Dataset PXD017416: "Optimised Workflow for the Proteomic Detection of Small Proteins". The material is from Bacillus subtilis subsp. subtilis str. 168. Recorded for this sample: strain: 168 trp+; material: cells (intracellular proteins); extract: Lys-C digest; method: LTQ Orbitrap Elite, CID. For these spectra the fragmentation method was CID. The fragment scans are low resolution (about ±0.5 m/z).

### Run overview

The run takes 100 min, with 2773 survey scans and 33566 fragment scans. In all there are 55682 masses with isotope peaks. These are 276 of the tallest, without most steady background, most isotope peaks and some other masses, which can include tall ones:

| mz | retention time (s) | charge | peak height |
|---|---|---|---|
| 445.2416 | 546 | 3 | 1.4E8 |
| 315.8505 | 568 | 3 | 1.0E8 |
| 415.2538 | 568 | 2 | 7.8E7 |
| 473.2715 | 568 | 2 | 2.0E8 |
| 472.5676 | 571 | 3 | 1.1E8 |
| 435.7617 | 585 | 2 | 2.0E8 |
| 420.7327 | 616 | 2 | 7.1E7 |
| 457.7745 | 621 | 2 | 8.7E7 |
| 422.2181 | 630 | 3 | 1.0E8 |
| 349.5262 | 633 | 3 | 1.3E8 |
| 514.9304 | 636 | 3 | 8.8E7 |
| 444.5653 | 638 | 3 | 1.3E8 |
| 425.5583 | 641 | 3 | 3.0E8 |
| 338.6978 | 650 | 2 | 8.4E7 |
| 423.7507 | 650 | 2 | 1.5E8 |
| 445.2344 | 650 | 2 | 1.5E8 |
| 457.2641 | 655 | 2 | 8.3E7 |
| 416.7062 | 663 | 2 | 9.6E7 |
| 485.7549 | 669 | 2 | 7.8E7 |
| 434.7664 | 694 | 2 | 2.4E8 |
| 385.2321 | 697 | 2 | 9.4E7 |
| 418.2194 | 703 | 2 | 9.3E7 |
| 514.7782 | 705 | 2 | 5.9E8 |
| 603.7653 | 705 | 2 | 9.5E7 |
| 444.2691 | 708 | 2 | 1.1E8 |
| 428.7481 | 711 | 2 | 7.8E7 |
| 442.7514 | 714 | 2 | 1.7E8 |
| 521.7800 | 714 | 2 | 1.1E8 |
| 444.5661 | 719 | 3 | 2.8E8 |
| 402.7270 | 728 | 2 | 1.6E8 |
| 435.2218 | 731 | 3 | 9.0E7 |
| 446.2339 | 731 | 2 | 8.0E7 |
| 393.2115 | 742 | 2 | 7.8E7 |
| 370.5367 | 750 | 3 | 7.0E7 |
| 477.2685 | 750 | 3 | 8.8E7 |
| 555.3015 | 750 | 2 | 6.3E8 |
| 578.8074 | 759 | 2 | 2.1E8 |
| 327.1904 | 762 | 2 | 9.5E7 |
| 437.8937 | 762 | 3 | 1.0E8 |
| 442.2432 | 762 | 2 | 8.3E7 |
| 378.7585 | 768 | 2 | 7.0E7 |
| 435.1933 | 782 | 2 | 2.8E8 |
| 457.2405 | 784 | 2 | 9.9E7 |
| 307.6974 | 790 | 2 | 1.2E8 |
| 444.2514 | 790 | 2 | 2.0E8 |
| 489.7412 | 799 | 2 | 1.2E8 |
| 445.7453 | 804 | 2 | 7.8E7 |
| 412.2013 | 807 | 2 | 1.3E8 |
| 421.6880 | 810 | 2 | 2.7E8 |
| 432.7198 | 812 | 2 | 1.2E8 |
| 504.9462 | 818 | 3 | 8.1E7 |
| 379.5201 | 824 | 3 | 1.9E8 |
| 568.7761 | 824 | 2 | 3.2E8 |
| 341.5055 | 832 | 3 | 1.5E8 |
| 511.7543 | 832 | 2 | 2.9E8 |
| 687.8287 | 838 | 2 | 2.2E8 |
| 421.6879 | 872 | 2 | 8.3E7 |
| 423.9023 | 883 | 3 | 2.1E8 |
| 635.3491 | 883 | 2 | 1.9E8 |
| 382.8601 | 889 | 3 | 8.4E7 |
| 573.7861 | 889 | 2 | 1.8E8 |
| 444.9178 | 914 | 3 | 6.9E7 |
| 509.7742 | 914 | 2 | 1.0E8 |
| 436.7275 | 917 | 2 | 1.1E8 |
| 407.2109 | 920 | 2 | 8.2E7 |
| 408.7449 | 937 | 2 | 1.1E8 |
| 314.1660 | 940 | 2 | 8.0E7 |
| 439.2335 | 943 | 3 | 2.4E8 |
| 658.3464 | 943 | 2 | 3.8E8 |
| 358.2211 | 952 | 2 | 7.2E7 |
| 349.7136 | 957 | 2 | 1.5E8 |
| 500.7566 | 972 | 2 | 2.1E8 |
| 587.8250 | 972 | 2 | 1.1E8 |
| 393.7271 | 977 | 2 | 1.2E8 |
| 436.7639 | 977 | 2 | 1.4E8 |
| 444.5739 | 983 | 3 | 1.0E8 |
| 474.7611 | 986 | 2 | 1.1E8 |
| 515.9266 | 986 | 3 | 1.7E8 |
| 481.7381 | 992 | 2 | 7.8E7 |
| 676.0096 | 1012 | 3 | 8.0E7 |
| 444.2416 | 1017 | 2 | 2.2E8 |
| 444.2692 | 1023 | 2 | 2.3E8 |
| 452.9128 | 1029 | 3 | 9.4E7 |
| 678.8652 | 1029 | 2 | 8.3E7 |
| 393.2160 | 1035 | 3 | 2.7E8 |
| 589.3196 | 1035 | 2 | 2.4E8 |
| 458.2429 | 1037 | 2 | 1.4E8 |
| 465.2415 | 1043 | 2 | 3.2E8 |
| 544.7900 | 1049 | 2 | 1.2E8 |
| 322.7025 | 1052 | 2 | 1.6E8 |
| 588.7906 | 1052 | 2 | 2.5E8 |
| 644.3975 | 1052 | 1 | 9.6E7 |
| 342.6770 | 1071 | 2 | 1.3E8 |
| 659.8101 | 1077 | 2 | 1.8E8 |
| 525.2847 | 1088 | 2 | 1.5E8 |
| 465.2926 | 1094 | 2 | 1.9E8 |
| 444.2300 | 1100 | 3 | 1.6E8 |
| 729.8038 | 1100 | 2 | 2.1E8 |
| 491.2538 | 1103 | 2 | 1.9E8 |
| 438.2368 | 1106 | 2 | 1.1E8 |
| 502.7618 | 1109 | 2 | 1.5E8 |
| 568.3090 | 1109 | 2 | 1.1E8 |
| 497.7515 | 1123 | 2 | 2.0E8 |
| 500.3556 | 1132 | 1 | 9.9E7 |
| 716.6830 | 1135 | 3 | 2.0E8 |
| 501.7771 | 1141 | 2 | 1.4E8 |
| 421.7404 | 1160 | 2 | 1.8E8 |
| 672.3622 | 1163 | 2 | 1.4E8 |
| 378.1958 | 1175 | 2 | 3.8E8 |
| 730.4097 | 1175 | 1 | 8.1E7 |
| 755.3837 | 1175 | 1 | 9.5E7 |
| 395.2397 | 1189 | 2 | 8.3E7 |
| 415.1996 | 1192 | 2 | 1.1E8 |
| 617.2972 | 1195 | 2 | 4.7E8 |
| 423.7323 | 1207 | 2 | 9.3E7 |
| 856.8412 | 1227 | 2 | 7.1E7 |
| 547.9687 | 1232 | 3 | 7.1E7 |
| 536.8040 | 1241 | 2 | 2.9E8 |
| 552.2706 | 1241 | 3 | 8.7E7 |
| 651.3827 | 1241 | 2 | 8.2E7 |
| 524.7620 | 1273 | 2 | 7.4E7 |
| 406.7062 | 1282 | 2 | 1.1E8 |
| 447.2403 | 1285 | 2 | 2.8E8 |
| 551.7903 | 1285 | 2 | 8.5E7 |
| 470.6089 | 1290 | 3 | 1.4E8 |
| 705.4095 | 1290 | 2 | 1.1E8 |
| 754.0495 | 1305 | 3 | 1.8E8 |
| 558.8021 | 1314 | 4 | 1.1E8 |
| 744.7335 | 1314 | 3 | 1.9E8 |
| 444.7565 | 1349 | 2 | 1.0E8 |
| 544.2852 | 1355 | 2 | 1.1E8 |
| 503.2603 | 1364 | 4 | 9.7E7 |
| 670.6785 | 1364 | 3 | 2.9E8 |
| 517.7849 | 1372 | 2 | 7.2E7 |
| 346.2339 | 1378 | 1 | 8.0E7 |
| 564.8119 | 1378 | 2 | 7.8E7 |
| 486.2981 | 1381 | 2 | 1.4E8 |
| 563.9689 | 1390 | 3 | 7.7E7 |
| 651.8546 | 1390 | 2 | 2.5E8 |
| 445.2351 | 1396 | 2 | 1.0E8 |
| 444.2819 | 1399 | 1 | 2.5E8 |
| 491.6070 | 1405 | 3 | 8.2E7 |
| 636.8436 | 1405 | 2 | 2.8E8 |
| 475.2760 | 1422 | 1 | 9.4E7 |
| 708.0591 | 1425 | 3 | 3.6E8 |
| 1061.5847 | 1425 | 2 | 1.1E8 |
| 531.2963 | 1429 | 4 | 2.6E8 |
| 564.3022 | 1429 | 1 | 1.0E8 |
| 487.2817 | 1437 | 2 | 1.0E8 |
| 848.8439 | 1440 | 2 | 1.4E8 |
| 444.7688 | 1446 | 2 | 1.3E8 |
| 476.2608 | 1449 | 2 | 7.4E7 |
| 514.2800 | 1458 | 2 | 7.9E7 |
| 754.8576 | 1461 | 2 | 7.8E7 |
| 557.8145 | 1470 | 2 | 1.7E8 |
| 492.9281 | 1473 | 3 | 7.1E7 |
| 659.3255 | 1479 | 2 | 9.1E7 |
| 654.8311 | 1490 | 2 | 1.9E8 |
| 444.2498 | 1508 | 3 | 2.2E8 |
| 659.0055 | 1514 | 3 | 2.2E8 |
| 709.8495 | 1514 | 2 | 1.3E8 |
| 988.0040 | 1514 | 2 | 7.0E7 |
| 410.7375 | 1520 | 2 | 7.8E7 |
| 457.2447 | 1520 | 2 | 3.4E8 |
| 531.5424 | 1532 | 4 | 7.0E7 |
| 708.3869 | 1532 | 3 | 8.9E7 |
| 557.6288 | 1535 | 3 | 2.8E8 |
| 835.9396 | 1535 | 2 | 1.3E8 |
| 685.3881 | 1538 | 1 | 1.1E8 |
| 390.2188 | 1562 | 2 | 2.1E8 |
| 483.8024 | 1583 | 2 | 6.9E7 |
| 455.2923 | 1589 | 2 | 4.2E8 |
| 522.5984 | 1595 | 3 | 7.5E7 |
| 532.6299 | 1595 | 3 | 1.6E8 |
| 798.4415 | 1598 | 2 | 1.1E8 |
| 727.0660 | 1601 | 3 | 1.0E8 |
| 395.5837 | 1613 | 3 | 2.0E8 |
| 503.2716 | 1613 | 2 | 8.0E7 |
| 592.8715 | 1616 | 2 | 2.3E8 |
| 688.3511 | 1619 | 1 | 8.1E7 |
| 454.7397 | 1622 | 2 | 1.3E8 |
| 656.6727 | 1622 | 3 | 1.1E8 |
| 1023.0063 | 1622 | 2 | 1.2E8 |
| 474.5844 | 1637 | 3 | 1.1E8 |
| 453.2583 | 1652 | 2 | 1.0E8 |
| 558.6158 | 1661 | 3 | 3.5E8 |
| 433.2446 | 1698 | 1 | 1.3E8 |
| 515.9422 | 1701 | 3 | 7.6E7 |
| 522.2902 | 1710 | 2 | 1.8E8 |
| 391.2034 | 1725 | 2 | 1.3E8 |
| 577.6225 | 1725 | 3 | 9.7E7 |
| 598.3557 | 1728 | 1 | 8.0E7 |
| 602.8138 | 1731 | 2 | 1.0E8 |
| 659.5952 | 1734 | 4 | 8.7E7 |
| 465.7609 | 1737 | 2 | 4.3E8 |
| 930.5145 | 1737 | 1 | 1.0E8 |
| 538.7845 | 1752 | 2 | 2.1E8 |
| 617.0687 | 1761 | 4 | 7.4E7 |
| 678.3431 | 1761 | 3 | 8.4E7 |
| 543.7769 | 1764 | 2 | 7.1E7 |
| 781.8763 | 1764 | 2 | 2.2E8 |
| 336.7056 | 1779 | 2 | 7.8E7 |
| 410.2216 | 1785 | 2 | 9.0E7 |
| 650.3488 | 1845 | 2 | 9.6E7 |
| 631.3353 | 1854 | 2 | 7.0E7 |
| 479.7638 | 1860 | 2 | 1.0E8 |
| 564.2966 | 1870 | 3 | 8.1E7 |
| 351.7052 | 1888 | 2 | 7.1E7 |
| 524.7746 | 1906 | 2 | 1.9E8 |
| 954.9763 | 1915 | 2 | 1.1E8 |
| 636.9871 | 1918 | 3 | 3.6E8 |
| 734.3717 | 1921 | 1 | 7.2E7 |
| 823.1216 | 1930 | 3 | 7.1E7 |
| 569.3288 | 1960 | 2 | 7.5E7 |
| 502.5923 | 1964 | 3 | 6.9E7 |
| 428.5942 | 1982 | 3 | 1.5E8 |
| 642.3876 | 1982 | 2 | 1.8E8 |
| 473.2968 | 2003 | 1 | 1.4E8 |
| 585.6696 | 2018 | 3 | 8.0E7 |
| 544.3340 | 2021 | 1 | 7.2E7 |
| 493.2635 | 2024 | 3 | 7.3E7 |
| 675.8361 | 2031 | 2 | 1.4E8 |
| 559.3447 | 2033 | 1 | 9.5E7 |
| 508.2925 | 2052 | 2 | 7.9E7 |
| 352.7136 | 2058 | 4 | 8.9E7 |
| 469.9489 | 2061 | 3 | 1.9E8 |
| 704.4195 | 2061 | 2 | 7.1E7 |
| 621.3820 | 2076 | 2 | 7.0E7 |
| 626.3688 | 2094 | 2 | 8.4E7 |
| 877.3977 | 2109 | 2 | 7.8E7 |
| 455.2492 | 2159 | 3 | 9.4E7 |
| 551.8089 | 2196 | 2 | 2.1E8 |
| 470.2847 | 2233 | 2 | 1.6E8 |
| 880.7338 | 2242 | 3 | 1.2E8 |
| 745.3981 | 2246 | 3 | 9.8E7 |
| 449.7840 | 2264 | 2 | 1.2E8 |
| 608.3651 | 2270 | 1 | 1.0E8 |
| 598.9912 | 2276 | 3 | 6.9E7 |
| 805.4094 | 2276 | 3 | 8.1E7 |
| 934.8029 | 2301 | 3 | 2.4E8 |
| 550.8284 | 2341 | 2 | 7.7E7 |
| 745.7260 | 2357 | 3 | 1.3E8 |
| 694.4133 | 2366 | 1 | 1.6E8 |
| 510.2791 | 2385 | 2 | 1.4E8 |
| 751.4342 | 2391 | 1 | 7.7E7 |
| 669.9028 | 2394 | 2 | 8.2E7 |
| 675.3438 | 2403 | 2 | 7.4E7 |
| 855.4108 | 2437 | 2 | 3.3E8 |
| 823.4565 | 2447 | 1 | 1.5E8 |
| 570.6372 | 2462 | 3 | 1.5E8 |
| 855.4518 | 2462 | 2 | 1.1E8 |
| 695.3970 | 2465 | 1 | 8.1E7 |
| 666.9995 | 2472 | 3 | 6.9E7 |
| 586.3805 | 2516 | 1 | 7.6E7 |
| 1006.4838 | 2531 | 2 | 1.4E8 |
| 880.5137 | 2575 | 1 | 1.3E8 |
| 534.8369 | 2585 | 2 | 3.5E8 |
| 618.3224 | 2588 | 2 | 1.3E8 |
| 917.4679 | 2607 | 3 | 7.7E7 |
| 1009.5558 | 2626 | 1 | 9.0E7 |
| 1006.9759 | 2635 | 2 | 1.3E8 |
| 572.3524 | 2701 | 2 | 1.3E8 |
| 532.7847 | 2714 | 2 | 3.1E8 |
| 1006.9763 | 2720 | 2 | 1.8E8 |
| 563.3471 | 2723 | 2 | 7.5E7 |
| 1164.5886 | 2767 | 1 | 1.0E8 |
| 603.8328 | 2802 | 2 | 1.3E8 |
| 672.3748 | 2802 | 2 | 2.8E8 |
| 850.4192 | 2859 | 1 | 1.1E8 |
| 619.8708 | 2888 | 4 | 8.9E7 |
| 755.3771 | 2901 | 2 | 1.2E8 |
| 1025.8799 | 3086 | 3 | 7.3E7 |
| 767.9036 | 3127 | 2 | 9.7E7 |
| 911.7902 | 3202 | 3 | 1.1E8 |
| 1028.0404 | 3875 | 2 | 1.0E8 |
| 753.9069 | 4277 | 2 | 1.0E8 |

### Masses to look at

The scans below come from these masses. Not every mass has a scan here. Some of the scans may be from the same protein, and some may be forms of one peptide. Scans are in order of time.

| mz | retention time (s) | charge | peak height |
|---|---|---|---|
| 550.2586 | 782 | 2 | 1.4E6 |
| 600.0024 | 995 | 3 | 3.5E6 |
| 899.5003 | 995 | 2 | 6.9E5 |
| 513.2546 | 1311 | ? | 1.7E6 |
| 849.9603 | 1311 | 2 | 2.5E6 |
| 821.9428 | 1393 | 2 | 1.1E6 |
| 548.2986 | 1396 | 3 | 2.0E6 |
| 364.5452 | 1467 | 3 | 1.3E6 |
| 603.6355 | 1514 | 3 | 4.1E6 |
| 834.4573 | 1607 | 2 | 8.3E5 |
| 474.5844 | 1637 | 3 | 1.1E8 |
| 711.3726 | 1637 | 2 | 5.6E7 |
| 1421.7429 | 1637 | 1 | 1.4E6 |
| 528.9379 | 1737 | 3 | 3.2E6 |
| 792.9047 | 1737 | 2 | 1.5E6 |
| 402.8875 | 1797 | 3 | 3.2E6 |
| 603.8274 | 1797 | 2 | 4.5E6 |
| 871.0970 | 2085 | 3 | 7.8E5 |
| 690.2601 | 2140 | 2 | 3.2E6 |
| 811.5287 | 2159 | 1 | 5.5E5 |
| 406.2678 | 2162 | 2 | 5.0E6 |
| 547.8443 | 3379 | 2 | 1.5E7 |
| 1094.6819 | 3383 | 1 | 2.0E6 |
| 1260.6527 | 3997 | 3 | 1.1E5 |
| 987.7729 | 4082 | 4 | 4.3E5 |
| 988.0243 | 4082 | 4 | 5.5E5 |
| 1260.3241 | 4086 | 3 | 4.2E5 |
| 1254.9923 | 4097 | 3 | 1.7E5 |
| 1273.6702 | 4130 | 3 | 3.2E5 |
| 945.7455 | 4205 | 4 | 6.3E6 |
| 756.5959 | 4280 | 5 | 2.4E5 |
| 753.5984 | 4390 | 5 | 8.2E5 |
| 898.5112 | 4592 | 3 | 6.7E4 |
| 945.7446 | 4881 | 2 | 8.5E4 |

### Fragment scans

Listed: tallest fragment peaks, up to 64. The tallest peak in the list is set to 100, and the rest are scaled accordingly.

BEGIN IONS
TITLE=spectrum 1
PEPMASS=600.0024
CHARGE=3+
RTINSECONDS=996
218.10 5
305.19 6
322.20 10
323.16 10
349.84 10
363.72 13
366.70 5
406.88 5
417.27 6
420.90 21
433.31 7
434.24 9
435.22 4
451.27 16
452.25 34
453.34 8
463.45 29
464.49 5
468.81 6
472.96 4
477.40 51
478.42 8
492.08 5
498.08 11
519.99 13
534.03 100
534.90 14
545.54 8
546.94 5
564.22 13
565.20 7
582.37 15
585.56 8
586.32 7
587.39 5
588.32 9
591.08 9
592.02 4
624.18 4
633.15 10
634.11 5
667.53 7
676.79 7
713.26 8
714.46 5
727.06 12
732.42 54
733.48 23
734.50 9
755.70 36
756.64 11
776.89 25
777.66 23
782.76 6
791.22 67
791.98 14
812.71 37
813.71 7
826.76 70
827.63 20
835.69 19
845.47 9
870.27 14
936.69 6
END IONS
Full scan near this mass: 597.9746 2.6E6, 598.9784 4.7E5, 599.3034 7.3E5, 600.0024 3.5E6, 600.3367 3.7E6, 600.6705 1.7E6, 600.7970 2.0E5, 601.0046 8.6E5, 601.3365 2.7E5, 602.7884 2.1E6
Matches:
#1 RARAAAENIIPTSTGAAK (99%)
From: Glyceraldehyde-3-phosphate dehydrogenase 1 (gapA, P09124)
Fragment matches:
534.03  b10^2
826.76  b17^2
791.22  b16^2
732.42  y8
477.40  b9^2
755.70  b15^2
733.48  y8+i
420.90  b8^2
582.37  b11^2
363.72  b7^2
727.06  b14^2
633.15  b12^2
845.47  y9
366.70  y8^2
218.10  y2

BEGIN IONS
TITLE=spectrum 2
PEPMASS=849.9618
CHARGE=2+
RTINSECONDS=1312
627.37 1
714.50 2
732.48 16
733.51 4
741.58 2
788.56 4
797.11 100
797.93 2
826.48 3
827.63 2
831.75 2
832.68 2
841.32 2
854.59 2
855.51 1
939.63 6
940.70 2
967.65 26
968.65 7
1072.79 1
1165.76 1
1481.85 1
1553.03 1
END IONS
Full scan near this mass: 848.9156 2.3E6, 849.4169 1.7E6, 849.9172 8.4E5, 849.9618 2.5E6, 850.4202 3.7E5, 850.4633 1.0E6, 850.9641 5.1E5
Matches:
#1 (cam)-ARAAAENIIPTSTGAAK (25%)
#2 ARAAAE(cam)NIIPTSTGAAK (10%)
#3 another sequence or form (65%)
From: Glyceraldehyde-3-phosphate dehydrogenase 1 (gapA, P09124), if the peptide is right
Fragment matches under the best match:
967.65  b9
732.48  y8
968.65  b9+i
939.63  a9
733.51  y8+i
826.48  a8
714.50  y8-H2O
854.59  b8
1481.85  b15
855.51  b8+i
1165.76  b11

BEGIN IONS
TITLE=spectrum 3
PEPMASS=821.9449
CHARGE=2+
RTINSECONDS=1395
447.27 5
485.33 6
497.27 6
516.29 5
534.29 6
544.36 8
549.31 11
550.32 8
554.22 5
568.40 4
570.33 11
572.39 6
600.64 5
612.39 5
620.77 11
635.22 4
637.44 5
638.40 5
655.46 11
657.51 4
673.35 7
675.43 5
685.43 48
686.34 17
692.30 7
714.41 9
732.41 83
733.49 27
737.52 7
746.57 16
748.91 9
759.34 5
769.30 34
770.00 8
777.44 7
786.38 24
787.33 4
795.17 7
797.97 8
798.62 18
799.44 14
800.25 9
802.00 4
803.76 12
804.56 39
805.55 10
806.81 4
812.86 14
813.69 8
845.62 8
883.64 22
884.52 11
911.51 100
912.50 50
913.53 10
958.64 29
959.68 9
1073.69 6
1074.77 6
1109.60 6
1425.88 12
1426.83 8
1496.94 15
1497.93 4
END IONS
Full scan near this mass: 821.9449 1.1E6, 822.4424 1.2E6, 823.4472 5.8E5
Matches:
#1 ARAAAEN(deam)IIPTSTGAAK (99%)
From: Glyceraldehyde-3-phosphate dehydrogenase 1 (gapA, P09124)
Fragment matches:
911.51  b9
732.41  y8
912.50  b9+i
685.43  b7
958.64  y10
733.49  y8+i
786.38  y16^2
883.64  a9
798.62  b8
686.34  b7+i
1496.94  b16
812.86  p-H2O^2
1425.88  b15
570.33  b6
959.68  y10+i
714.41  y8-H2O
1426.83  b15+i
845.62  y9
1073.69  y11
534.29  y6
1109.60  b11
637.44  y13^2
516.29  y6-H2O
447.27  y5
657.51  a7
635.22  y7
1497.93  b16+i

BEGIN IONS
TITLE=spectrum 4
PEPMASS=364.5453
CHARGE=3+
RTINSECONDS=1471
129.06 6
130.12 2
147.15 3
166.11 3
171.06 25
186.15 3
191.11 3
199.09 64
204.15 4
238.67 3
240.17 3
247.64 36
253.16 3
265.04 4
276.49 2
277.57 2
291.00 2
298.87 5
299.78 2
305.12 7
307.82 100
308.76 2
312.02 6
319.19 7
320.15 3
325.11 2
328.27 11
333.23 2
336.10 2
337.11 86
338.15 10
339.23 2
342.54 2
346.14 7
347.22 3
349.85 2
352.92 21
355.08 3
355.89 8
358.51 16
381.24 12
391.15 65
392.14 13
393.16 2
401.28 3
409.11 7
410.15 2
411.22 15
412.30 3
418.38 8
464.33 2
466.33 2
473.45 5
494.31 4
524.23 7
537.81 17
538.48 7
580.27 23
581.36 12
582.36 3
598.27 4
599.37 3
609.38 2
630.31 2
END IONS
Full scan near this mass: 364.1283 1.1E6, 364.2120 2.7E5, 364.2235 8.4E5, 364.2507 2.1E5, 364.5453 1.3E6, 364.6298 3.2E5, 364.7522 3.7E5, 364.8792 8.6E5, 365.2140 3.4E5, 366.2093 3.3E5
Matches:
#1 QQILDLPHK (98%)
From: Glyceraldehyde-3-phosphate dehydrogenase 1 (gapA, P09124)
Fragment matches:
247.64  y4^2
580.27  b5-H2O
352.92  y6-H2O^2
358.51  p-H2O^3
381.24  y3
418.38  y7^2
598.27  b5
494.31  y4
147.15  y1
609.38  y5

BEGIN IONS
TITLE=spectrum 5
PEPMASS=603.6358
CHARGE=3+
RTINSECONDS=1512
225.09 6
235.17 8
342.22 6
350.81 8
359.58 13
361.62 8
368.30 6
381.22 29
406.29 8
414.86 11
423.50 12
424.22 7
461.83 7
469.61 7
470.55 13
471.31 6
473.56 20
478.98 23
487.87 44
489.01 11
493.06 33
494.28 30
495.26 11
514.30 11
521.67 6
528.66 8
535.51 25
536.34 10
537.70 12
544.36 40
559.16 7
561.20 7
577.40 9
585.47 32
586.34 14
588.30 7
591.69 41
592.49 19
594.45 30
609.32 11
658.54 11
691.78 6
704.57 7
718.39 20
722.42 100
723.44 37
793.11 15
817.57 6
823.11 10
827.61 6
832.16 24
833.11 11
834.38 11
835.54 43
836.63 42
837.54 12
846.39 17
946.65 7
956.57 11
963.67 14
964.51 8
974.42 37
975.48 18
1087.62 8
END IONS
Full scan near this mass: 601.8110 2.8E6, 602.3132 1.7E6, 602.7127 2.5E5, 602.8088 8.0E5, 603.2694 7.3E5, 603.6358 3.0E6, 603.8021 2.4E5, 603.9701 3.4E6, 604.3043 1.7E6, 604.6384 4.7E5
Matches:
#1 HSYTNDQQILDLPHK (99%)
From: Glyceraldehyde-3-phosphate dehydrogenase 1 (gapA, P09124)
Fragment matches:
722.42  y6
487.87  b8^2
835.54  y7
544.36  b9^2
974.42  b8
723.44  y6+i
381.22  y3
535.51  b9-H2O^2
832.16  b14^2
718.39  b6
975.48  b8+i
846.39  b7
793.11  y13^2
963.67  y8
359.58  b6^2
609.32  y5
658.54  b11^2
414.86  b7-H2O^2
823.11  b14-H2O^2
964.51  y8+i
1087.62  b9
946.65  y8-NH3
704.57  y6-H2O
225.09  b2
827.61  y14-H2O^2
817.57  y7-H2O

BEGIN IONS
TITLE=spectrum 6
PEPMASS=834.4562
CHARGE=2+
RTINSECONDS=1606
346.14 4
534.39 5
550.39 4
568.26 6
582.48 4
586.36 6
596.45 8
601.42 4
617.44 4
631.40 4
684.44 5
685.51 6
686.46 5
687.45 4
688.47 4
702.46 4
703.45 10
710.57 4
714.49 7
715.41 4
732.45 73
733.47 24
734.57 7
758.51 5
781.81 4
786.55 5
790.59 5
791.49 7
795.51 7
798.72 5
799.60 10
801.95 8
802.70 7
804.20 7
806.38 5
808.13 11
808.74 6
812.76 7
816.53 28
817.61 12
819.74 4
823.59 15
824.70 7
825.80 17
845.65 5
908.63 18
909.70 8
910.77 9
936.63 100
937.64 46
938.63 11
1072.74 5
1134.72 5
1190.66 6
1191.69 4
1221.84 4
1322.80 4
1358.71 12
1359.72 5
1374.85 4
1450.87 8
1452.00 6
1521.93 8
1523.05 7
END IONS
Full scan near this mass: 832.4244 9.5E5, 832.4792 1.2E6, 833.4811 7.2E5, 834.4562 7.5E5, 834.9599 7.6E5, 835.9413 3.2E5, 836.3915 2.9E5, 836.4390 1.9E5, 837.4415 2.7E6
Matches: no confident match

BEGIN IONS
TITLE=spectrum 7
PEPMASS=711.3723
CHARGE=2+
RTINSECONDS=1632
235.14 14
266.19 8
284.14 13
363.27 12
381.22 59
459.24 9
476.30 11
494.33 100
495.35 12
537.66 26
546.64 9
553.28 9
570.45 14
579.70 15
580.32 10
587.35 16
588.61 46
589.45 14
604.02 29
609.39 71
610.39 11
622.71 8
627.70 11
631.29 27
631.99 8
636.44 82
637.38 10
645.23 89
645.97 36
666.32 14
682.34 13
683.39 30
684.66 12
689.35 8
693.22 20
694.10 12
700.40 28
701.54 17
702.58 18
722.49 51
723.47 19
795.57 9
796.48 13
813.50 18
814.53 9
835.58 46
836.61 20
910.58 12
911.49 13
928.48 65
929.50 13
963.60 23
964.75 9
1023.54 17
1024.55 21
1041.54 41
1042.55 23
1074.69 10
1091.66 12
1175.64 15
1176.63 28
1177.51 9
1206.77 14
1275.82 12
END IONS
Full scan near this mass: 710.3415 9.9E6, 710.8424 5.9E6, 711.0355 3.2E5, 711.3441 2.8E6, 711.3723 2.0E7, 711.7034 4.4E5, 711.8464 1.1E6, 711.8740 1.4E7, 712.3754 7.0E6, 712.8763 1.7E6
Against scan 4, this peptide measures about 330.12 Da heavier. Recurring here: that scan's y3, y4 and y5. Shifted by that mass: scan 4's b5 to 928.48 (b8 here).
Matches:
#1 TNDQQILDLPHK (99%)
From: Glyceraldehyde-3-phosphate dehydrogenase 1 (gapA, P09124)
Fragment matches:
494.33  y4
609.39  y5
928.48  b8
381.22  y3
722.49  y6
835.58  y7
1041.54  b9
683.39  b6-NH3
604.02  y10^2
700.40  b6
963.60  y8
1042.55  b9+i
1024.55  b9-NH3
836.61  y7+i
723.47  y6+i
702.58  p-H2O^2
813.50  b7
1023.54  b9-H2O
587.35  b5
1206.77  y10
929.50  b8+i
796.48  b7-NH3
284.14  y2
911.49  b8-NH3
682.34  b6-H2O
1275.82  b11
495.35  y4+i
363.27  y3-H2O
1091.66  y9
610.39  y5+i
476.30  y4-H2O
1074.69  y9-NH3
459.24  b4
546.64  y9^2
964.75  y8+i
814.53  b7+i
266.19  y2-H2O

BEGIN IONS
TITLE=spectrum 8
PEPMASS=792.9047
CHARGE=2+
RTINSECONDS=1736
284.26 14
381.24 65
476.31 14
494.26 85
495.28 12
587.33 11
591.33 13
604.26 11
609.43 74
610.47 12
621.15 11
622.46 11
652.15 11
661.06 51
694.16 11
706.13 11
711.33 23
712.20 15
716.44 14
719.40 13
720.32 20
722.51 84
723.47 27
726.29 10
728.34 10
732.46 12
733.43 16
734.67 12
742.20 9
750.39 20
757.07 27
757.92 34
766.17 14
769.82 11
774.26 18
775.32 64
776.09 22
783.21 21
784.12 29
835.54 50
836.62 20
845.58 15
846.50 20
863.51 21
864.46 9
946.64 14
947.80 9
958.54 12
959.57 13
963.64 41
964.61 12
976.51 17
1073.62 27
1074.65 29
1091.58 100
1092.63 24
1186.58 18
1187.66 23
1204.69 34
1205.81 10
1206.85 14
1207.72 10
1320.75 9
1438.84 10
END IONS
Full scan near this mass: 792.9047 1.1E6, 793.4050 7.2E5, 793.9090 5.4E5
Relative to scan 7, this peptide measures about 163.06 Da heavier. Recurring here: that scan's y2, y3, y5, y6, y7, y8 and y10. Moved by the same mass: that scan's b4 to 622.46 (b5 here), b5 to 750.39 (b6 here), b6 to 863.51 (b7 here), b7 to 976.51 (b8 here), b9 to 1204.69 (b10 here).
Matches:
#1 YTNDQQILDLPHK (99%)
From: Glyceraldehyde-3-phosphate dehydrogenase 1 (gapA, P09124)
Fragment matches:
1091.58  b9 or y9
494.26  b4
722.51  y6
609.43  y5
381.24  y3
661.06  y11^2
835.54  y7
963.64  y8
1204.69  b10
784.12  p-H2O^2
723.47  y6+i
1073.62  b9-H2O or y9-H2O
1187.66  b10-NH3
863.51  b7
846.50  b7-NH3
836.62  y7+i
750.39  b6
1186.58  b10-H2O
976.51  b8
733.43  b6-NH3
284.26  y2
946.64  y8-NH3
1206.85  y10
476.31  b4-H2O or y4-H2O
959.57  b8-NH3
958.54  b8-H2O
495.28  b4+i
610.47  y5+i
964.61  y8+i
732.46  b6-H2O
604.26  b5-H2O
622.46  b5
1207.72  y10+i
1438.84  b12
1205.81  b10+i
1320.75  y11
864.46  b7+i
947.80  y8-NH3+i

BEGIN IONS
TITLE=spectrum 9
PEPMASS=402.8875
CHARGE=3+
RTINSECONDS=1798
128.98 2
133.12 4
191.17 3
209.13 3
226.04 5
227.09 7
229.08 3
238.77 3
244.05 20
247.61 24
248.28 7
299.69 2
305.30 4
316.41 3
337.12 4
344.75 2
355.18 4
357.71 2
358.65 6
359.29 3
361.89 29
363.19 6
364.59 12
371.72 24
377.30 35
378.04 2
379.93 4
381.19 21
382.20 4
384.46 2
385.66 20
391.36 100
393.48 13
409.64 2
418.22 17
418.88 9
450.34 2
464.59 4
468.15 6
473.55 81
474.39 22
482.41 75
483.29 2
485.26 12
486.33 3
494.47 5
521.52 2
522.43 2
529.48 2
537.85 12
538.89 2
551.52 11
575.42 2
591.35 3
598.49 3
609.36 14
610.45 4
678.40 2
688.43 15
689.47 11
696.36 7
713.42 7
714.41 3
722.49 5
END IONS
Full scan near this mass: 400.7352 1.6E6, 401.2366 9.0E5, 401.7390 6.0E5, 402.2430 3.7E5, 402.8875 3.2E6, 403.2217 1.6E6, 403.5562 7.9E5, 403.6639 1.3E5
Relative to scan 4, this peptide measures about 115.03 Da heavier. Recurring here: that scan's y3, y4^2, y5 and y7^2. Moved by the same mass: that scan's b5 to 713.42 (b6 here).
Matches:
#1 DQQILDLPHK (99%)
From: Glyceraldehyde-3-phosphate dehydrogenase 1 (gapA, P09124)
Fragment matches:
482.41  y8^2
361.89  y6^2
247.61  y4^2
381.19  y3
244.05  b2
418.22  y7^2
609.36  y5
485.26  b4
364.59  y9^3
227.09  b2-NH3
713.42  b6
363.19  y3-H2O
226.04  b2-H2O
722.49  y6
382.20  y3+i
610.45  y5+i
305.30  y5^2
486.33  b4+i
714.41  b6+i

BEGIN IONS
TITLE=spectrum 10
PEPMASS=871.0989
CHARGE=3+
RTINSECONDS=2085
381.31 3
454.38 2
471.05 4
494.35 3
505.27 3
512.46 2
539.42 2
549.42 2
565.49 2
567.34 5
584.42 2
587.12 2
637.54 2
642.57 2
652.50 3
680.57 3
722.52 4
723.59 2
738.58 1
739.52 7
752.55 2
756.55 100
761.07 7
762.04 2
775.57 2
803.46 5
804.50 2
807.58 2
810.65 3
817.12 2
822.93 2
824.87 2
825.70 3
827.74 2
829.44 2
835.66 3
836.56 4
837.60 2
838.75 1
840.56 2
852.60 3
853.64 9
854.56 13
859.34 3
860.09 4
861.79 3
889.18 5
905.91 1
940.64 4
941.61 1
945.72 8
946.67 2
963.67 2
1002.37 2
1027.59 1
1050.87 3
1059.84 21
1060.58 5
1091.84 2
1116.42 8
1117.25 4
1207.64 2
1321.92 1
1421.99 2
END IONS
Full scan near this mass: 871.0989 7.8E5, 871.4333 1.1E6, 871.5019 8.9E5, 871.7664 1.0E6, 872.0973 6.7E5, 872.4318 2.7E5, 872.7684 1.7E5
Relative to scan 5, this peptide measures about 802.39 Da heavier. Recurring here: that scan's y3, y6 and y7. Moved by the same mass, divided by the ion's charge: that scan's b2 to 1027.59 (b9 here), b6^2 to 761.07 (b13^2 here), b8^2 to 889.18 (b15^2 here), b11^2 to 1059.84 (b18^2 here).
Matches:
#1 (+26)-RGMMTTVHSYTNDQQILDLPHK (75%)
#2 another sequence or form (25%)
From: Glyceraldehyde-3-phosphate dehydrogenase 1 (gapA, P09124), if the peptide is right
Fragment matches:
1059.84  b18^2
1116.42  b19^2
761.07  b13^2
889.18  b15^2
803.46  b7
836.56  y14^2
722.52  y6
940.64  b8
494.35  y4
835.66  y7
381.31  y3
723.59  y6+i
804.50  b7+i
1027.59  b9
941.61  b8+i

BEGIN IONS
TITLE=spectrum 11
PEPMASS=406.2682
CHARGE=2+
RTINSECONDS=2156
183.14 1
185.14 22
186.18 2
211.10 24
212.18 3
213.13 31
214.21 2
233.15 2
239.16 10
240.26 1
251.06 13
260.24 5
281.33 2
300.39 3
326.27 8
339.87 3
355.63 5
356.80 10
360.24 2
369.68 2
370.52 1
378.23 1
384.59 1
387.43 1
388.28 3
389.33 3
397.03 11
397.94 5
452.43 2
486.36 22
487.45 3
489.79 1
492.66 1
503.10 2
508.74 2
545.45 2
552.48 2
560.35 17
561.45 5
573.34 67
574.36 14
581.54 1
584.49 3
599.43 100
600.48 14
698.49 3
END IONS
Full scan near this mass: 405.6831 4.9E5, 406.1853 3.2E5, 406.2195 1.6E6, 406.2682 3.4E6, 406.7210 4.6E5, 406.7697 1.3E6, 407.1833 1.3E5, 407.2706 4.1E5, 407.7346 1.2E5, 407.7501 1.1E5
Matches:
#1 LVLPELK (98%)
From: Glyceraldehyde-3-phosphate dehydrogenase 1 (gapA, P09124)
Fragment matches:
599.43  y5
213.13  b2
486.36  y4
185.14  a2
600.48  y5+i
326.27  b3
260.24  y2
698.49  y6
487.45  y4+i
300.39  y5^2
552.48  b5

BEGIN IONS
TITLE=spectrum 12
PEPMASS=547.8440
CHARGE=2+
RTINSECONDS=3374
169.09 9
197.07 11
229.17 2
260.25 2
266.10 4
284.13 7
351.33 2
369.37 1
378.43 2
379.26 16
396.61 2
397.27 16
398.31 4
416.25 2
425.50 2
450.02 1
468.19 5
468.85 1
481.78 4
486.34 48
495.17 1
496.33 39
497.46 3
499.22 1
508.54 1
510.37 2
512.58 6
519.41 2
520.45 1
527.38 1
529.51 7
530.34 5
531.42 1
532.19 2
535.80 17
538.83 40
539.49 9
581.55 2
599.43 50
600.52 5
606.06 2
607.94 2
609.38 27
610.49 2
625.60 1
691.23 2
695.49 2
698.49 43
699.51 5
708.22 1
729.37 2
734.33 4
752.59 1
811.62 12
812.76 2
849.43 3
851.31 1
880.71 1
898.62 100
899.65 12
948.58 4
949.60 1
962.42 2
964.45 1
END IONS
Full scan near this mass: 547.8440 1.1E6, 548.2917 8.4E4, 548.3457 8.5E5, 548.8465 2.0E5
Against scan 11, this peptide measures about 283.15 Da heavier. The peaks in common include scan 11's y4, y5 and y6. Shifted by that mass: scan 11's b2 to 496.33 (b5 here), b3 to 609.38 (b6 here).
Matches:
#1 (+26)-AVSLVLPELK (85%)
#2 another sequence or form (15%)
From: Glyceraldehyde-3-phosphate dehydrogenase 1 (gapA, P09124)
Fragment matches:
898.62  y8
599.43  y5
486.34  y4
698.49  y6
538.83  p-H2O^2
496.33  b5
609.38  b6
397.27  b4
379.26  b4-H2O
811.62  y7
899.65  y8+i
197.07  b2
169.09  a2
284.13  b3
699.51  y6+i
600.52  y5+i
948.58  b9
266.10  b3-H2O
398.31  b4+i
497.46  b5+i
610.49  b6+i
812.76  y7+i
949.60  b9+i

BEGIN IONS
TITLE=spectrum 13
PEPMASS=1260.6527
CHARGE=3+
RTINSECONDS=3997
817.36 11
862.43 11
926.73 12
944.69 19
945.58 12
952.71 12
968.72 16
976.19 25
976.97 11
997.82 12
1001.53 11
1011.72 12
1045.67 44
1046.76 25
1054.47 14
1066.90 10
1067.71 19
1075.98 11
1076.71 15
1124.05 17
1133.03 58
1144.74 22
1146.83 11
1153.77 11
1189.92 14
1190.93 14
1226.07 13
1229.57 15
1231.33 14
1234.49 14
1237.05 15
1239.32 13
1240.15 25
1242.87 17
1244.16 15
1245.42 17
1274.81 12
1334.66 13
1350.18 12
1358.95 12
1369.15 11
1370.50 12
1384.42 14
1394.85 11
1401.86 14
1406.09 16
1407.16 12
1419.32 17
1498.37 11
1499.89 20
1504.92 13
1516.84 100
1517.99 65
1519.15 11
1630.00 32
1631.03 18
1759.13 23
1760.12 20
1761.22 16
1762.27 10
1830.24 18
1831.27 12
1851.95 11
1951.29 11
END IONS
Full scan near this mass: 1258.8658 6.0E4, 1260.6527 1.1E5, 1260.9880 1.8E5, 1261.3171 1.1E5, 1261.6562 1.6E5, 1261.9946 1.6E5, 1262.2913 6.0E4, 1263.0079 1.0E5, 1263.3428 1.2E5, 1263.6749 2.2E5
Matches:
#1 LN(deam)GGAM(ox)RVPTPNVSLVDLVAELN(deam)QEVTAEEVNAALK (50%)
#2 LNGGAM(ox)RVPTPN(deam)VSLVDLVAELN(deam)QEVTAEEVNAALK (15%)
#3 LN(deam)GGAM(ox)RVPTPNVSLVDLVAELNQ(deam)EVTAEEVNAALK (10%)
#4 LN(deam)GGAM(ox)RVPTPNVSLVDLVAELNQEVTAEEVN(deam)AALK (5%)
#5 another sequence or form (20%)
From: Glyceraldehyde-3-phosphate dehydrogenase 1 (gapA, P09124), if the peptide is right
Fragment matches under the best match:
1516.84  y14
1517.99  y14+i
1133.03  b22^2
1045.67  y10
1630.00  y15
976.19  b19^2
1046.76  y10+i
1759.13  y16
1144.74  y11
1499.89  y14-NH3
1760.12  y16+i
944.69  y9
1631.03  y15+i
1245.42  b24-H2O^2
1401.86  y13
926.73  b18^2 or y9-H2O
1011.72  b20^2
945.58  y9+i
1394.85  b14-NH3
1951.29  b19

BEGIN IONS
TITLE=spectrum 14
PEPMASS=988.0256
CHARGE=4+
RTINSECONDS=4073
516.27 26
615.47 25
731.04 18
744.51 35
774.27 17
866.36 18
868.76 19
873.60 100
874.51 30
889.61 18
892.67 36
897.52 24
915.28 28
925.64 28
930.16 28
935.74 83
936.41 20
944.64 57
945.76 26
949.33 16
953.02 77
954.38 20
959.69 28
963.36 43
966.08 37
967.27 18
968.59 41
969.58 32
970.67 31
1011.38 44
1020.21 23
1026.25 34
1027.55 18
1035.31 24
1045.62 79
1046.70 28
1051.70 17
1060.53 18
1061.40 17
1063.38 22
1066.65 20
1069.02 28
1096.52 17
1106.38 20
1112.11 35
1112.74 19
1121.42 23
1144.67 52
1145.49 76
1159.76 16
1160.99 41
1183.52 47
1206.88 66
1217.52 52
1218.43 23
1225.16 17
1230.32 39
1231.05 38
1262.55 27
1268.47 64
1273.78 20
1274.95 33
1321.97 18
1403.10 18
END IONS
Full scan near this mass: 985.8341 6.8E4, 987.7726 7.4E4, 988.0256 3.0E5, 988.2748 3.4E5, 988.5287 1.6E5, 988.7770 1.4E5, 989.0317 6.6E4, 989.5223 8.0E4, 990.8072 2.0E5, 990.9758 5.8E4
Matches:
#1 GKLN(deam)GGAMRVPTPNVSLVDLVAELNQEVTAEEVNAALK isolated at M+1 (55%)
#2 GKLN(deam)GGAMRVPTPN(deam)VSLVDLVAELNQEVTAEEVNAALK (10%)
#3 GKLNGGAMRVPTPN(deam)VSLVDLVAELNQEVTAEEVNAALK isolated at M+1 (10%)
#4 another sequence or form (25%)
From: Glyceraldehyde-3-phosphate dehydrogenase 1 (gapA, P09124), if the peptide is right
Fragment matches under the best match:
873.60  y8
935.74  b27^3
1045.62  y10
1206.88  b35^3
944.64  y9
1144.67  y11
1217.52  b24^2 or y35^3
1011.38  b20^2
1160.99  b23^2
968.59  b10-NH3 or b28^3
892.67  b26^3
1112.11  b32^3
744.51  y7
1026.25  b30^3
874.51  y8+i
1046.70  y10+i
915.28  y17^2
945.76  y9+i
516.27  y5
615.47  y6
1273.78  y12
1403.10  b27^2
1060.53  b21^2
1051.70  b21-H2O^2

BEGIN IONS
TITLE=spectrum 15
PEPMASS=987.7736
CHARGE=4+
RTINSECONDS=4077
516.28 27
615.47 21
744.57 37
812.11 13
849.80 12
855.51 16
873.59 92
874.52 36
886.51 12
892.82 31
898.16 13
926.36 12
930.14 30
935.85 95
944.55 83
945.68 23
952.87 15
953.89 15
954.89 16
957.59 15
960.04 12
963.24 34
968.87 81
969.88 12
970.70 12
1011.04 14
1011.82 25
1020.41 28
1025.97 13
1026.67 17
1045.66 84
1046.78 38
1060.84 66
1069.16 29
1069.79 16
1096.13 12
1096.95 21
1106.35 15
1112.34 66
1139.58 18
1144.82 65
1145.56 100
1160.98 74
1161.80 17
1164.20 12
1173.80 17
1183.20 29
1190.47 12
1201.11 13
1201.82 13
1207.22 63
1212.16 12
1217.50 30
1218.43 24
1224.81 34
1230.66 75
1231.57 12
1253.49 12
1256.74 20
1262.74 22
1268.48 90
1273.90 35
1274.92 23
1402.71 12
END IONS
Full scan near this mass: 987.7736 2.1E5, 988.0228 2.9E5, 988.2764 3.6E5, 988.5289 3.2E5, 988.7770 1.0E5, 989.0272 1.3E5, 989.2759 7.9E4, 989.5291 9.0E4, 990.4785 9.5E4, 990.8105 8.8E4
Matches:
#1 GKLN(deam)GGAMRVPTPNVSLVDLVAELNQEVTAEEVNAALK (60%)
#2 GKLNGGAMRVPTPN(deam)VSLVDLVAELNQEVTAEEVNAALK (10%)
#3 GKLNGGAMR(cit)VPTPNVSLVDLVAELNQEVTAEEVNAALK (10%)
#4 another sequence or form (20%)
From: Glyceraldehyde-3-phosphate dehydrogenase 1 (gapA, P09124), if the peptide is right
Fragment matches under the best match:
935.85  b27^3
873.59  y8
1268.48  b37^3
1045.66  y10
944.55  y9
968.87  b28^3
1230.66  b36^3
1160.98  b23^2
1060.84  b21^2
1112.34  b32^3
1144.82  y11
1046.78  y10+i
744.57  y7
874.52  y8+i
1273.90  y12
892.82  b26^3
1217.50  b24^2
1183.20  b34^3
516.28  y5
1274.92  y12+i
945.68  y9+i
1262.74  b13-H2O
615.47  y6
1256.74  y12-NH3
954.89  b19^2
855.51  y8-H2O
957.59  a10
1011.04  b20^2
812.11  b24^3
886.51  b9
1096.13  b22^2
1402.71  b27^2

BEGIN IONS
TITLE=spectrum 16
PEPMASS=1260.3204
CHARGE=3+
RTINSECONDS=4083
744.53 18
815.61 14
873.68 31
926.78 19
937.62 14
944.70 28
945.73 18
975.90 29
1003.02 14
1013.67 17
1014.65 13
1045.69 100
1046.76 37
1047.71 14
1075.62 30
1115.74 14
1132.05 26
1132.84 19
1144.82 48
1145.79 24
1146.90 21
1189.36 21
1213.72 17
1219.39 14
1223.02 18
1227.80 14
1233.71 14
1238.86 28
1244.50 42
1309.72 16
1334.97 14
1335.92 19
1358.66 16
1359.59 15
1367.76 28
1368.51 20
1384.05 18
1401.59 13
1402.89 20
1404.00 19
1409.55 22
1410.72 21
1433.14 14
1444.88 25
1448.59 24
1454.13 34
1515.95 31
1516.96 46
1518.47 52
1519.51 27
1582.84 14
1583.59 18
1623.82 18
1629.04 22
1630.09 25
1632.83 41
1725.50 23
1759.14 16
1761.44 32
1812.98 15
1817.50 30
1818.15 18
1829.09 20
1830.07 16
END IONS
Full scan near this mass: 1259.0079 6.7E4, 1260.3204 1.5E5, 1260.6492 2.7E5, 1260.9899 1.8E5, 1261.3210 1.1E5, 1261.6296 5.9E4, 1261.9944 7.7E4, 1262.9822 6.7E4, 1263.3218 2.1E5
Matches:
#1 LNGGAM(ox)RVPTPNVSLVDLVAELN(deam)QEVTAEEVNAALK (35%)
#2 LN(deam)GGAM(ox)RVPTPNVSLVDLVAELNQEVTAEEVNAALK (20%)
#3 LNGGAM(ox)RVPTPNVSLVDLVAELNQ(deam)EVTAEEVNAALK (20%)
#4 LNGGAM(ox)RVPTPN(deam)VSLVDLVAELNQEVTAEEVNAALK (10%)
#5 another sequence or form (15%)
From: Glyceraldehyde-3-phosphate dehydrogenase 1 (gapA, P09124)
Fragment matches under the best match:
1045.69  y10
1518.47  b29^2
1144.82  y11
1516.96  y14
1046.76  y10+i
1454.13  b28^2
873.68  y8
1075.62  b21^2
975.90  b19^2
944.70  y9
1367.76  b26^2
1630.09  y15
1444.88  b28-H2O^2
1145.79  y11+i
1409.55  b27-H2O^2
744.53  y7
945.73  y9+i
1223.02  y35^3
1384.05  y26^2
1013.67  b10
1759.14  y16
1830.07  y17
1582.84  b30^2
815.61  b8
1014.65  b10+i

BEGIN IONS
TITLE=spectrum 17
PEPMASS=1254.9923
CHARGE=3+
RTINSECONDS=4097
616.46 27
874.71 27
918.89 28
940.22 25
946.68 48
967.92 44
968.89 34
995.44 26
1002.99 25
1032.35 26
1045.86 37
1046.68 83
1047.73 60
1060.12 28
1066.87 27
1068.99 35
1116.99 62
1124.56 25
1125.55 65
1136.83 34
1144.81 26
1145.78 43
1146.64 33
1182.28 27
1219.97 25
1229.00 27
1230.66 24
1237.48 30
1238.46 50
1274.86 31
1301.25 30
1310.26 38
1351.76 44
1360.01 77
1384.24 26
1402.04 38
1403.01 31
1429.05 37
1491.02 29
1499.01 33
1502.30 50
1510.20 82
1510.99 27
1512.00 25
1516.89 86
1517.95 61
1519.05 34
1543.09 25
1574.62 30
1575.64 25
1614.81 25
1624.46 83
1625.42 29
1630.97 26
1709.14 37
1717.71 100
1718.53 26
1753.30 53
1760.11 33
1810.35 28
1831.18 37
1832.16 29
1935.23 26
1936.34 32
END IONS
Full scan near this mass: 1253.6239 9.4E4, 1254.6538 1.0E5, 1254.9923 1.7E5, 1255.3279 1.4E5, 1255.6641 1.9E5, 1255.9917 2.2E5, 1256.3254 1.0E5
Matches:
#1 LN(deam)GGAMRVPTPNVSLVDLVAELNQEVTAEEVNAALK (25%)
#2 LNGGAMRVPTPNVSLVDLVAELN(deam)QEVTAEEVNAALK (20%)
#3 LNGGAMRVPTPNVSLVDLVAELNQEVTAEEVN(deam)AALK (15%)
#4 LNGGAMRVPTPNVSLVDLVAELNQ(deam)EVTAEEVNAALK (15%)
#5 another sequence or form (25%)
From: Glyceraldehyde-3-phosphate dehydrogenase 1 (gapA, P09124), if the peptide is right
Fragment matches under the best match:
1624.46  b31^2
1510.20  b29^2
1360.01  b26^2
967.92  b19^2
1310.26  b25^2
1936.34  b19+i
1574.62  b30^2
918.89  b18^2
1144.81  y11
1935.23  b19
1124.56  b22^2

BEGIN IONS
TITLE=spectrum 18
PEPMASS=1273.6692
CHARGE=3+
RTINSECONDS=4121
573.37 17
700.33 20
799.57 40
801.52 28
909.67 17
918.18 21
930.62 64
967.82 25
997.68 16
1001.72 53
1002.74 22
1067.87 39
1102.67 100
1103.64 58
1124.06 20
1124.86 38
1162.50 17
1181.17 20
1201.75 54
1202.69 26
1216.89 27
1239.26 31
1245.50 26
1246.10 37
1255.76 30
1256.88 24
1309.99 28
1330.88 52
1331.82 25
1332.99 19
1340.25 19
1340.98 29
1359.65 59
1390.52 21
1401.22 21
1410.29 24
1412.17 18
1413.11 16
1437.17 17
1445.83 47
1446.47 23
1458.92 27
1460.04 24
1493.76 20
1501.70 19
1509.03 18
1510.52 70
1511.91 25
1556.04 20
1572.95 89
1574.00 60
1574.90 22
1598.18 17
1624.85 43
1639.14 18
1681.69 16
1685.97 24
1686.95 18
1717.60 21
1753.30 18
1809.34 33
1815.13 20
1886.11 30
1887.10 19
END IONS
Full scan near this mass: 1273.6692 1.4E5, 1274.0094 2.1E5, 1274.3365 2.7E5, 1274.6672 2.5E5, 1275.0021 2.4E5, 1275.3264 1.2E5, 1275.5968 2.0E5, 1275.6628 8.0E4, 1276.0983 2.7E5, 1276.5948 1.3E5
Matches: no peptide assigned

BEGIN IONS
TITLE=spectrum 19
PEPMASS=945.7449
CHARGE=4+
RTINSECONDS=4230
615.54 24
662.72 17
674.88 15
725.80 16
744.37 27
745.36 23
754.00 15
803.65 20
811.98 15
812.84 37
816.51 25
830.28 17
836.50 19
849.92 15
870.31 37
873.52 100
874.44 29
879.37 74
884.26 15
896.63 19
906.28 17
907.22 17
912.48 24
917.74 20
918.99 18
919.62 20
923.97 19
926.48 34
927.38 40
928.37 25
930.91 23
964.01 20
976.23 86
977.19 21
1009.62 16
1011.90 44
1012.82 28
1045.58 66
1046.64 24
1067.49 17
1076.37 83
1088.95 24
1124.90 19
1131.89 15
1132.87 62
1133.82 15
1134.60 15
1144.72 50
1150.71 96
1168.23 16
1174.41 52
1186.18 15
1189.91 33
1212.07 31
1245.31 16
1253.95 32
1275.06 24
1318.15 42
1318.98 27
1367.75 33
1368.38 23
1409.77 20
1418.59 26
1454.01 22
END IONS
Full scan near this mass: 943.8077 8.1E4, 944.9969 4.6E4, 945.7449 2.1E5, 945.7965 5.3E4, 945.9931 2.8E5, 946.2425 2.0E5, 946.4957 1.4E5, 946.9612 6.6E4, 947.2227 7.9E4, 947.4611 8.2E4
Matches:
#1 LN(deam)GGAM(ox)RVPTPNVSLVDLVAELNQEVTAEEVNAALK isolated at M+1 (90%)
From: Glyceraldehyde-3-phosphate dehydrogenase 1 (gapA, P09124)
Fragment matches:
873.52  y8
976.23  b19^2
1076.37  b21^2
1045.58  y10
1132.87  b22^2
1144.72  y11
1011.90  b20^2
1318.15  b25^2
812.84  b16^2
870.31  b17^2
926.48  b18^2
1367.75  b26^2
1189.91  b23^2
1253.95  b24^2
874.44  y8+i
744.37  y7
1418.59  b27^2
816.51  b8
615.54  y6
1046.64  y10+i
1454.01  b28^2
917.74  b18-H2O^2

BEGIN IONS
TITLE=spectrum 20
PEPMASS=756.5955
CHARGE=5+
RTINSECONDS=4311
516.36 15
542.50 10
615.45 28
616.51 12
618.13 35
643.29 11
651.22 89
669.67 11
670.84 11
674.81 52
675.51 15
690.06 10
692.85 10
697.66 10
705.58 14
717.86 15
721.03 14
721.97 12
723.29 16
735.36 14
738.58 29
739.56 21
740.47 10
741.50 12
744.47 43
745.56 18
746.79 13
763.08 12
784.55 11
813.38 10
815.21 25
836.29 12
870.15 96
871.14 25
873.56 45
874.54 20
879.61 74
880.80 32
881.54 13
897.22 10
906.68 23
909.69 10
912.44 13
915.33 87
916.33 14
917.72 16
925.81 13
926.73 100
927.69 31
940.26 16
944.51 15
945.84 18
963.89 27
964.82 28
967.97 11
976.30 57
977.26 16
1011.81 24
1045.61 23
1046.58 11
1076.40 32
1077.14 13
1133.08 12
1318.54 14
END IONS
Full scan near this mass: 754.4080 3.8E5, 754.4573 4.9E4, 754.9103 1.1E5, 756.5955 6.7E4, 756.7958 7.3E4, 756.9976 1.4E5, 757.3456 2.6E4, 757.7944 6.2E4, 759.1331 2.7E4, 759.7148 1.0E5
Matches:
#1 LN(deam)GGAM(ox)RVPTPNVSLVDLVAELNQEVTAEEVNAALK (45%)
#2 LNGGAM(ox)RVPTPN(deam)VSLVDLVAELNQEVTAEEVNAALK (15%)
#3 another sequence or form (40%)
From: Glyceraldehyde-3-phosphate dehydrogenase 1 (gapA, P09124), if the peptide is right
Fragment matches under the best match:
926.73  b18^2
870.15  b17^2
915.33  y17^2
879.61  y16^2
976.30  b19^2
873.56  y8
744.47  y7
1076.40  b21^2
615.45  y6
964.82  y18^2
815.21  y15^2
1011.81  b20^2
1045.61  y10
874.54  y8+i
745.56  y7+i
516.36  y5
944.51  y9
1318.54  b25^2
763.08  b15^2
616.51  y6+i
1046.58  y10+i

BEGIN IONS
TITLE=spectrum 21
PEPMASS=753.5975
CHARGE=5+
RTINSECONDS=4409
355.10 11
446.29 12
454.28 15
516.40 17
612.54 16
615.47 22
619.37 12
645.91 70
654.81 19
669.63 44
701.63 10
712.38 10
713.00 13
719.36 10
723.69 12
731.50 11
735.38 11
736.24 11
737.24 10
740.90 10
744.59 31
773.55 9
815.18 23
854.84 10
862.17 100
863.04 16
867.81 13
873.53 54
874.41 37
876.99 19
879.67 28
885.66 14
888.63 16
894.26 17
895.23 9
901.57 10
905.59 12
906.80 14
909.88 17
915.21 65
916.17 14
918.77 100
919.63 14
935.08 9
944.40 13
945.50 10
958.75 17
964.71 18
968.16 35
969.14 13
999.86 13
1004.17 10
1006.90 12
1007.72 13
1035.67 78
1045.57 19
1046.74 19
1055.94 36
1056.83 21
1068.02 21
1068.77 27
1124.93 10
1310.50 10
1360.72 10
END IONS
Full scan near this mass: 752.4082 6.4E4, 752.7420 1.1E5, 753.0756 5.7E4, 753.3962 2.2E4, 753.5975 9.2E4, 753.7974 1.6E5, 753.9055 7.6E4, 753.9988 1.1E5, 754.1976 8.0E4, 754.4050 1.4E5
Matches:
#1 LN(deam)GGAMRVPTPNVSLVDLVAELNQEVTAEEVNAALK isolated at M+1 (80%)
#2 another sequence or form (20%)
From: Glyceraldehyde-3-phosphate dehydrogenase 1 (gapA, P09124), if the peptide is right
Fragment matches:
862.17  b17^2
918.77  b18^2
915.21  y17^2
873.53  y8
874.41  y8+i
968.16  b19^2
744.59  y7
879.67  y16^2 or b9-H2O
815.18  y15^2
615.47  y6
654.81  b13^2
1045.57  y10
964.71  y18^2
516.40  y5
944.40  y9
701.63  y13^2 or b7
1124.93  b22^2
1310.50  b25^2

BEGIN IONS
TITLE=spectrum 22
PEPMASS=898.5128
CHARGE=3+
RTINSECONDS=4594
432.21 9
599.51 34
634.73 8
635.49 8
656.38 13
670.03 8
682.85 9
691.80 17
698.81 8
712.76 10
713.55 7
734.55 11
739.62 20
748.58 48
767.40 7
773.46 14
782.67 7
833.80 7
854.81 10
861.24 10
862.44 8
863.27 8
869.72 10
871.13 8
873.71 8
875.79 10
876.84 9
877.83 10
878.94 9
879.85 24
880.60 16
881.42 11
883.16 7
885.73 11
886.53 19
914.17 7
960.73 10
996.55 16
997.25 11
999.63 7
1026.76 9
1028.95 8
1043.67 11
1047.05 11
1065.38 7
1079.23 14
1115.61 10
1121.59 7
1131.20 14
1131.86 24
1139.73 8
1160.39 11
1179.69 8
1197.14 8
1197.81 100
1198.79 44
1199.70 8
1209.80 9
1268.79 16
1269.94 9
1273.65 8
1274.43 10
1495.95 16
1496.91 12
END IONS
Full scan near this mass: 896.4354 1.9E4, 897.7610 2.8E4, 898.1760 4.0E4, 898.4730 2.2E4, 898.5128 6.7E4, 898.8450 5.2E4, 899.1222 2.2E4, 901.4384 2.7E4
Matches:
#1 EGITLREGGILGDLAPTLLDLLGVEK isolated at M+1 (90%)
Fragment matches:
1197.81  y11
748.58  b15^2
1198.79  y11+i
739.62  b15-H2O^2
886.53  y8
691.80  y13^2
1495.95  b15
1268.79  y12
1131.20  b22^2
773.46  y7
656.38  b13^2
960.73  b19^2
432.21  y4
1269.94  y12+i
1179.69  b12-NH3 or y11-H2O
1139.73  b11
1197.14  y23^2
1121.59  b11-H2O
999.63  y9

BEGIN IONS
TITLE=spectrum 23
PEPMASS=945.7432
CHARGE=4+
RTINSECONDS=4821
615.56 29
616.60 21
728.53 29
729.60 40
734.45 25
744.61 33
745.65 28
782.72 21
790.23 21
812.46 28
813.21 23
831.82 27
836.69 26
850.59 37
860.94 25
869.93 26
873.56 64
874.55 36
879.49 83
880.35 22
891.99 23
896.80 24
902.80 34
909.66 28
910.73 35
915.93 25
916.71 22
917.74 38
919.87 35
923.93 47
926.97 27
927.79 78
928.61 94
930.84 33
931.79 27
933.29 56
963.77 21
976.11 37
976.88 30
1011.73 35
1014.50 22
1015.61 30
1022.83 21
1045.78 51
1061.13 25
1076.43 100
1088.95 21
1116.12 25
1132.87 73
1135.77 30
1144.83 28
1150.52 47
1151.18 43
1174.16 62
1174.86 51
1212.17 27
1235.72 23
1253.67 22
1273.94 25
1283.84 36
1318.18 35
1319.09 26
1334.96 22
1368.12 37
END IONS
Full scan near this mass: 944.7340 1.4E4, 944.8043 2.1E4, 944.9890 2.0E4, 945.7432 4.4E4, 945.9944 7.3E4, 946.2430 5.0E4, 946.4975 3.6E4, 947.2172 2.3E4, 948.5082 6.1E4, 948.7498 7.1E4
Matches:
#1 LN(deam)GGAM(ox)RVPTPNVSLVDLVAELNQEVTAEEVNAALK isolated at M+1 (85%)
#2 another sequence or form (15%)
From: Glyceraldehyde-3-phosphate dehydrogenase 1 (gapA, P09124)
Fragment matches:
1076.43  b21^2
1132.87  b22^2
873.56  y8
1045.78  y10
976.11  b19^2
1368.12  b26^2
874.55  y8+i
1011.73  b20^2
1318.18  b25^2
744.61  y7
615.56  y6
812.46  b16^2
926.97  b18^2
869.93  b17^2
1253.67  b24^2
1334.96  y25^2
1014.50  b10

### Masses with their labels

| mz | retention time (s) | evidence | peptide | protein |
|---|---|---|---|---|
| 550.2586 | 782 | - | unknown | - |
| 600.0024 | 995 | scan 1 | RARAAAENIIPTSTGAAK | gapA |
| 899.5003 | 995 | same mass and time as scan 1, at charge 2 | RARAAAENIIPTSTGAAK | gapA |
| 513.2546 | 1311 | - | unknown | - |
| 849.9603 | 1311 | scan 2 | (cam)-ARAAAENIIPTSTGAAK (only a guess) | gapA, if the peptide is right |
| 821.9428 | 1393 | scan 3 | ARAAAEN(deam)IIPTSTGAAK | gapA |
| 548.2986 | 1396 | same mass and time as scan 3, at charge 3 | ARAAAEN(deam)IIPTSTGAAK | gapA |
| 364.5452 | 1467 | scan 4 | QQILDLPHK | gapA |
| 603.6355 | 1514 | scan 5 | HSYTNDQQILDLPHK | gapA |
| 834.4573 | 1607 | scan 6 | unknown | - |
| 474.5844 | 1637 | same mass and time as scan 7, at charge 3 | TNDQQILDLPHK | gapA |
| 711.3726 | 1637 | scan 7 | TNDQQILDLPHK | gapA |
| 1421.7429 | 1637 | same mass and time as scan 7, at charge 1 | TNDQQILDLPHK | gapA |
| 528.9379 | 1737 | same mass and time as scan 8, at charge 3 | YTNDQQILDLPHK | gapA |
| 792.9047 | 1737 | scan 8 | YTNDQQILDLPHK | gapA |
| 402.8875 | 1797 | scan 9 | DQQILDLPHK | gapA |
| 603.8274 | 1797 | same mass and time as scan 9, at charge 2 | DQQILDLPHK | gapA |
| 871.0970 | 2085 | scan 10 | (+26)-RGMMTTVHSYTNDQQILDLPHK (uncertain) | gapA, if the peptide is right |
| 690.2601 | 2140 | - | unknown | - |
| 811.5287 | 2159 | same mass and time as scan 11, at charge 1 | LVLPELK | gapA |
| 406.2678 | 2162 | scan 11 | LVLPELK | gapA |
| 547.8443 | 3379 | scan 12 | (+26)-AVSLVLPELK | gapA |
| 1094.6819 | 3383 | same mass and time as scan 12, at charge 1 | (+26)-AVSLVLPELK | gapA |
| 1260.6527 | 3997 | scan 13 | LN(deam)GGAM(ox)RVPTPNVSLVDLVAELN(deam)QEVTAEEVNAALK (uncertain) | gapA, if the peptide is right |
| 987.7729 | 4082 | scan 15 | GKLN(deam)GGAMRVPTPNVSLVDLVAELNQEVTAEEVNAALK (uncertain) | gapA, if the peptide is right |
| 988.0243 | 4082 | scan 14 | GKLN(deam)GGAMRVPTPNVSLVDLVAELNQEVTAEEVNAALK isolated at M+1 (uncertain) | gapA, if the peptide is right |
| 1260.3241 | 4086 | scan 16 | LNGGAM(ox)RVPTPNVSLVDLVAELN(deam)QEVTAEEVNAALK (site uncertain) | gapA |
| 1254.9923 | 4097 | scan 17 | LN(deam)GGAMRVPTPNVSLVDLVAELNQEVTAEEVNAALK (only a guess) | gapA, if the peptide is right |
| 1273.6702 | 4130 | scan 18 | unknown | - |
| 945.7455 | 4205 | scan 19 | LN(deam)GGAM(ox)RVPTPNVSLVDLVAELNQEVTAEEVNAALK isolated at M+1 | gapA |
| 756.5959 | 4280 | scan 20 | LN(deam)GGAM(ox)RVPTPNVSLVDLVAELNQEVTAEEVNAALK (only a guess) | gapA, if the peptide is right |
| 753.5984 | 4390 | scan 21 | LN(deam)GGAMRVPTPNVSLVDLVAELNQEVTAEEVNAALK isolated at M+1 (uncertain) | gapA, if the peptide is right |
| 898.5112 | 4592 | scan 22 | EGITLREGGILGDLAPTLLDLLGVEK isolated at M+1 | - |
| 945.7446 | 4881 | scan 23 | LN(deam)GGAM(ox)RVPTPNVSLVDLVAELNQEVTAEEVNAALK isolated at M+1 | gapA |

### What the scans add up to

- Scans 1, 3, 4, 5, 7, 8, 9, 11, 12, 16, 19 and 23: 10 peptides of Glyceraldehyde-3-phosphate dehydrogenase 1 (gapA, P09124). These scans cover residues 179-193, 197-224 and 227-262 of its 335 residues. Scans 2, 10, 13, 14, 15, 17, 20 and 21 may belong here too.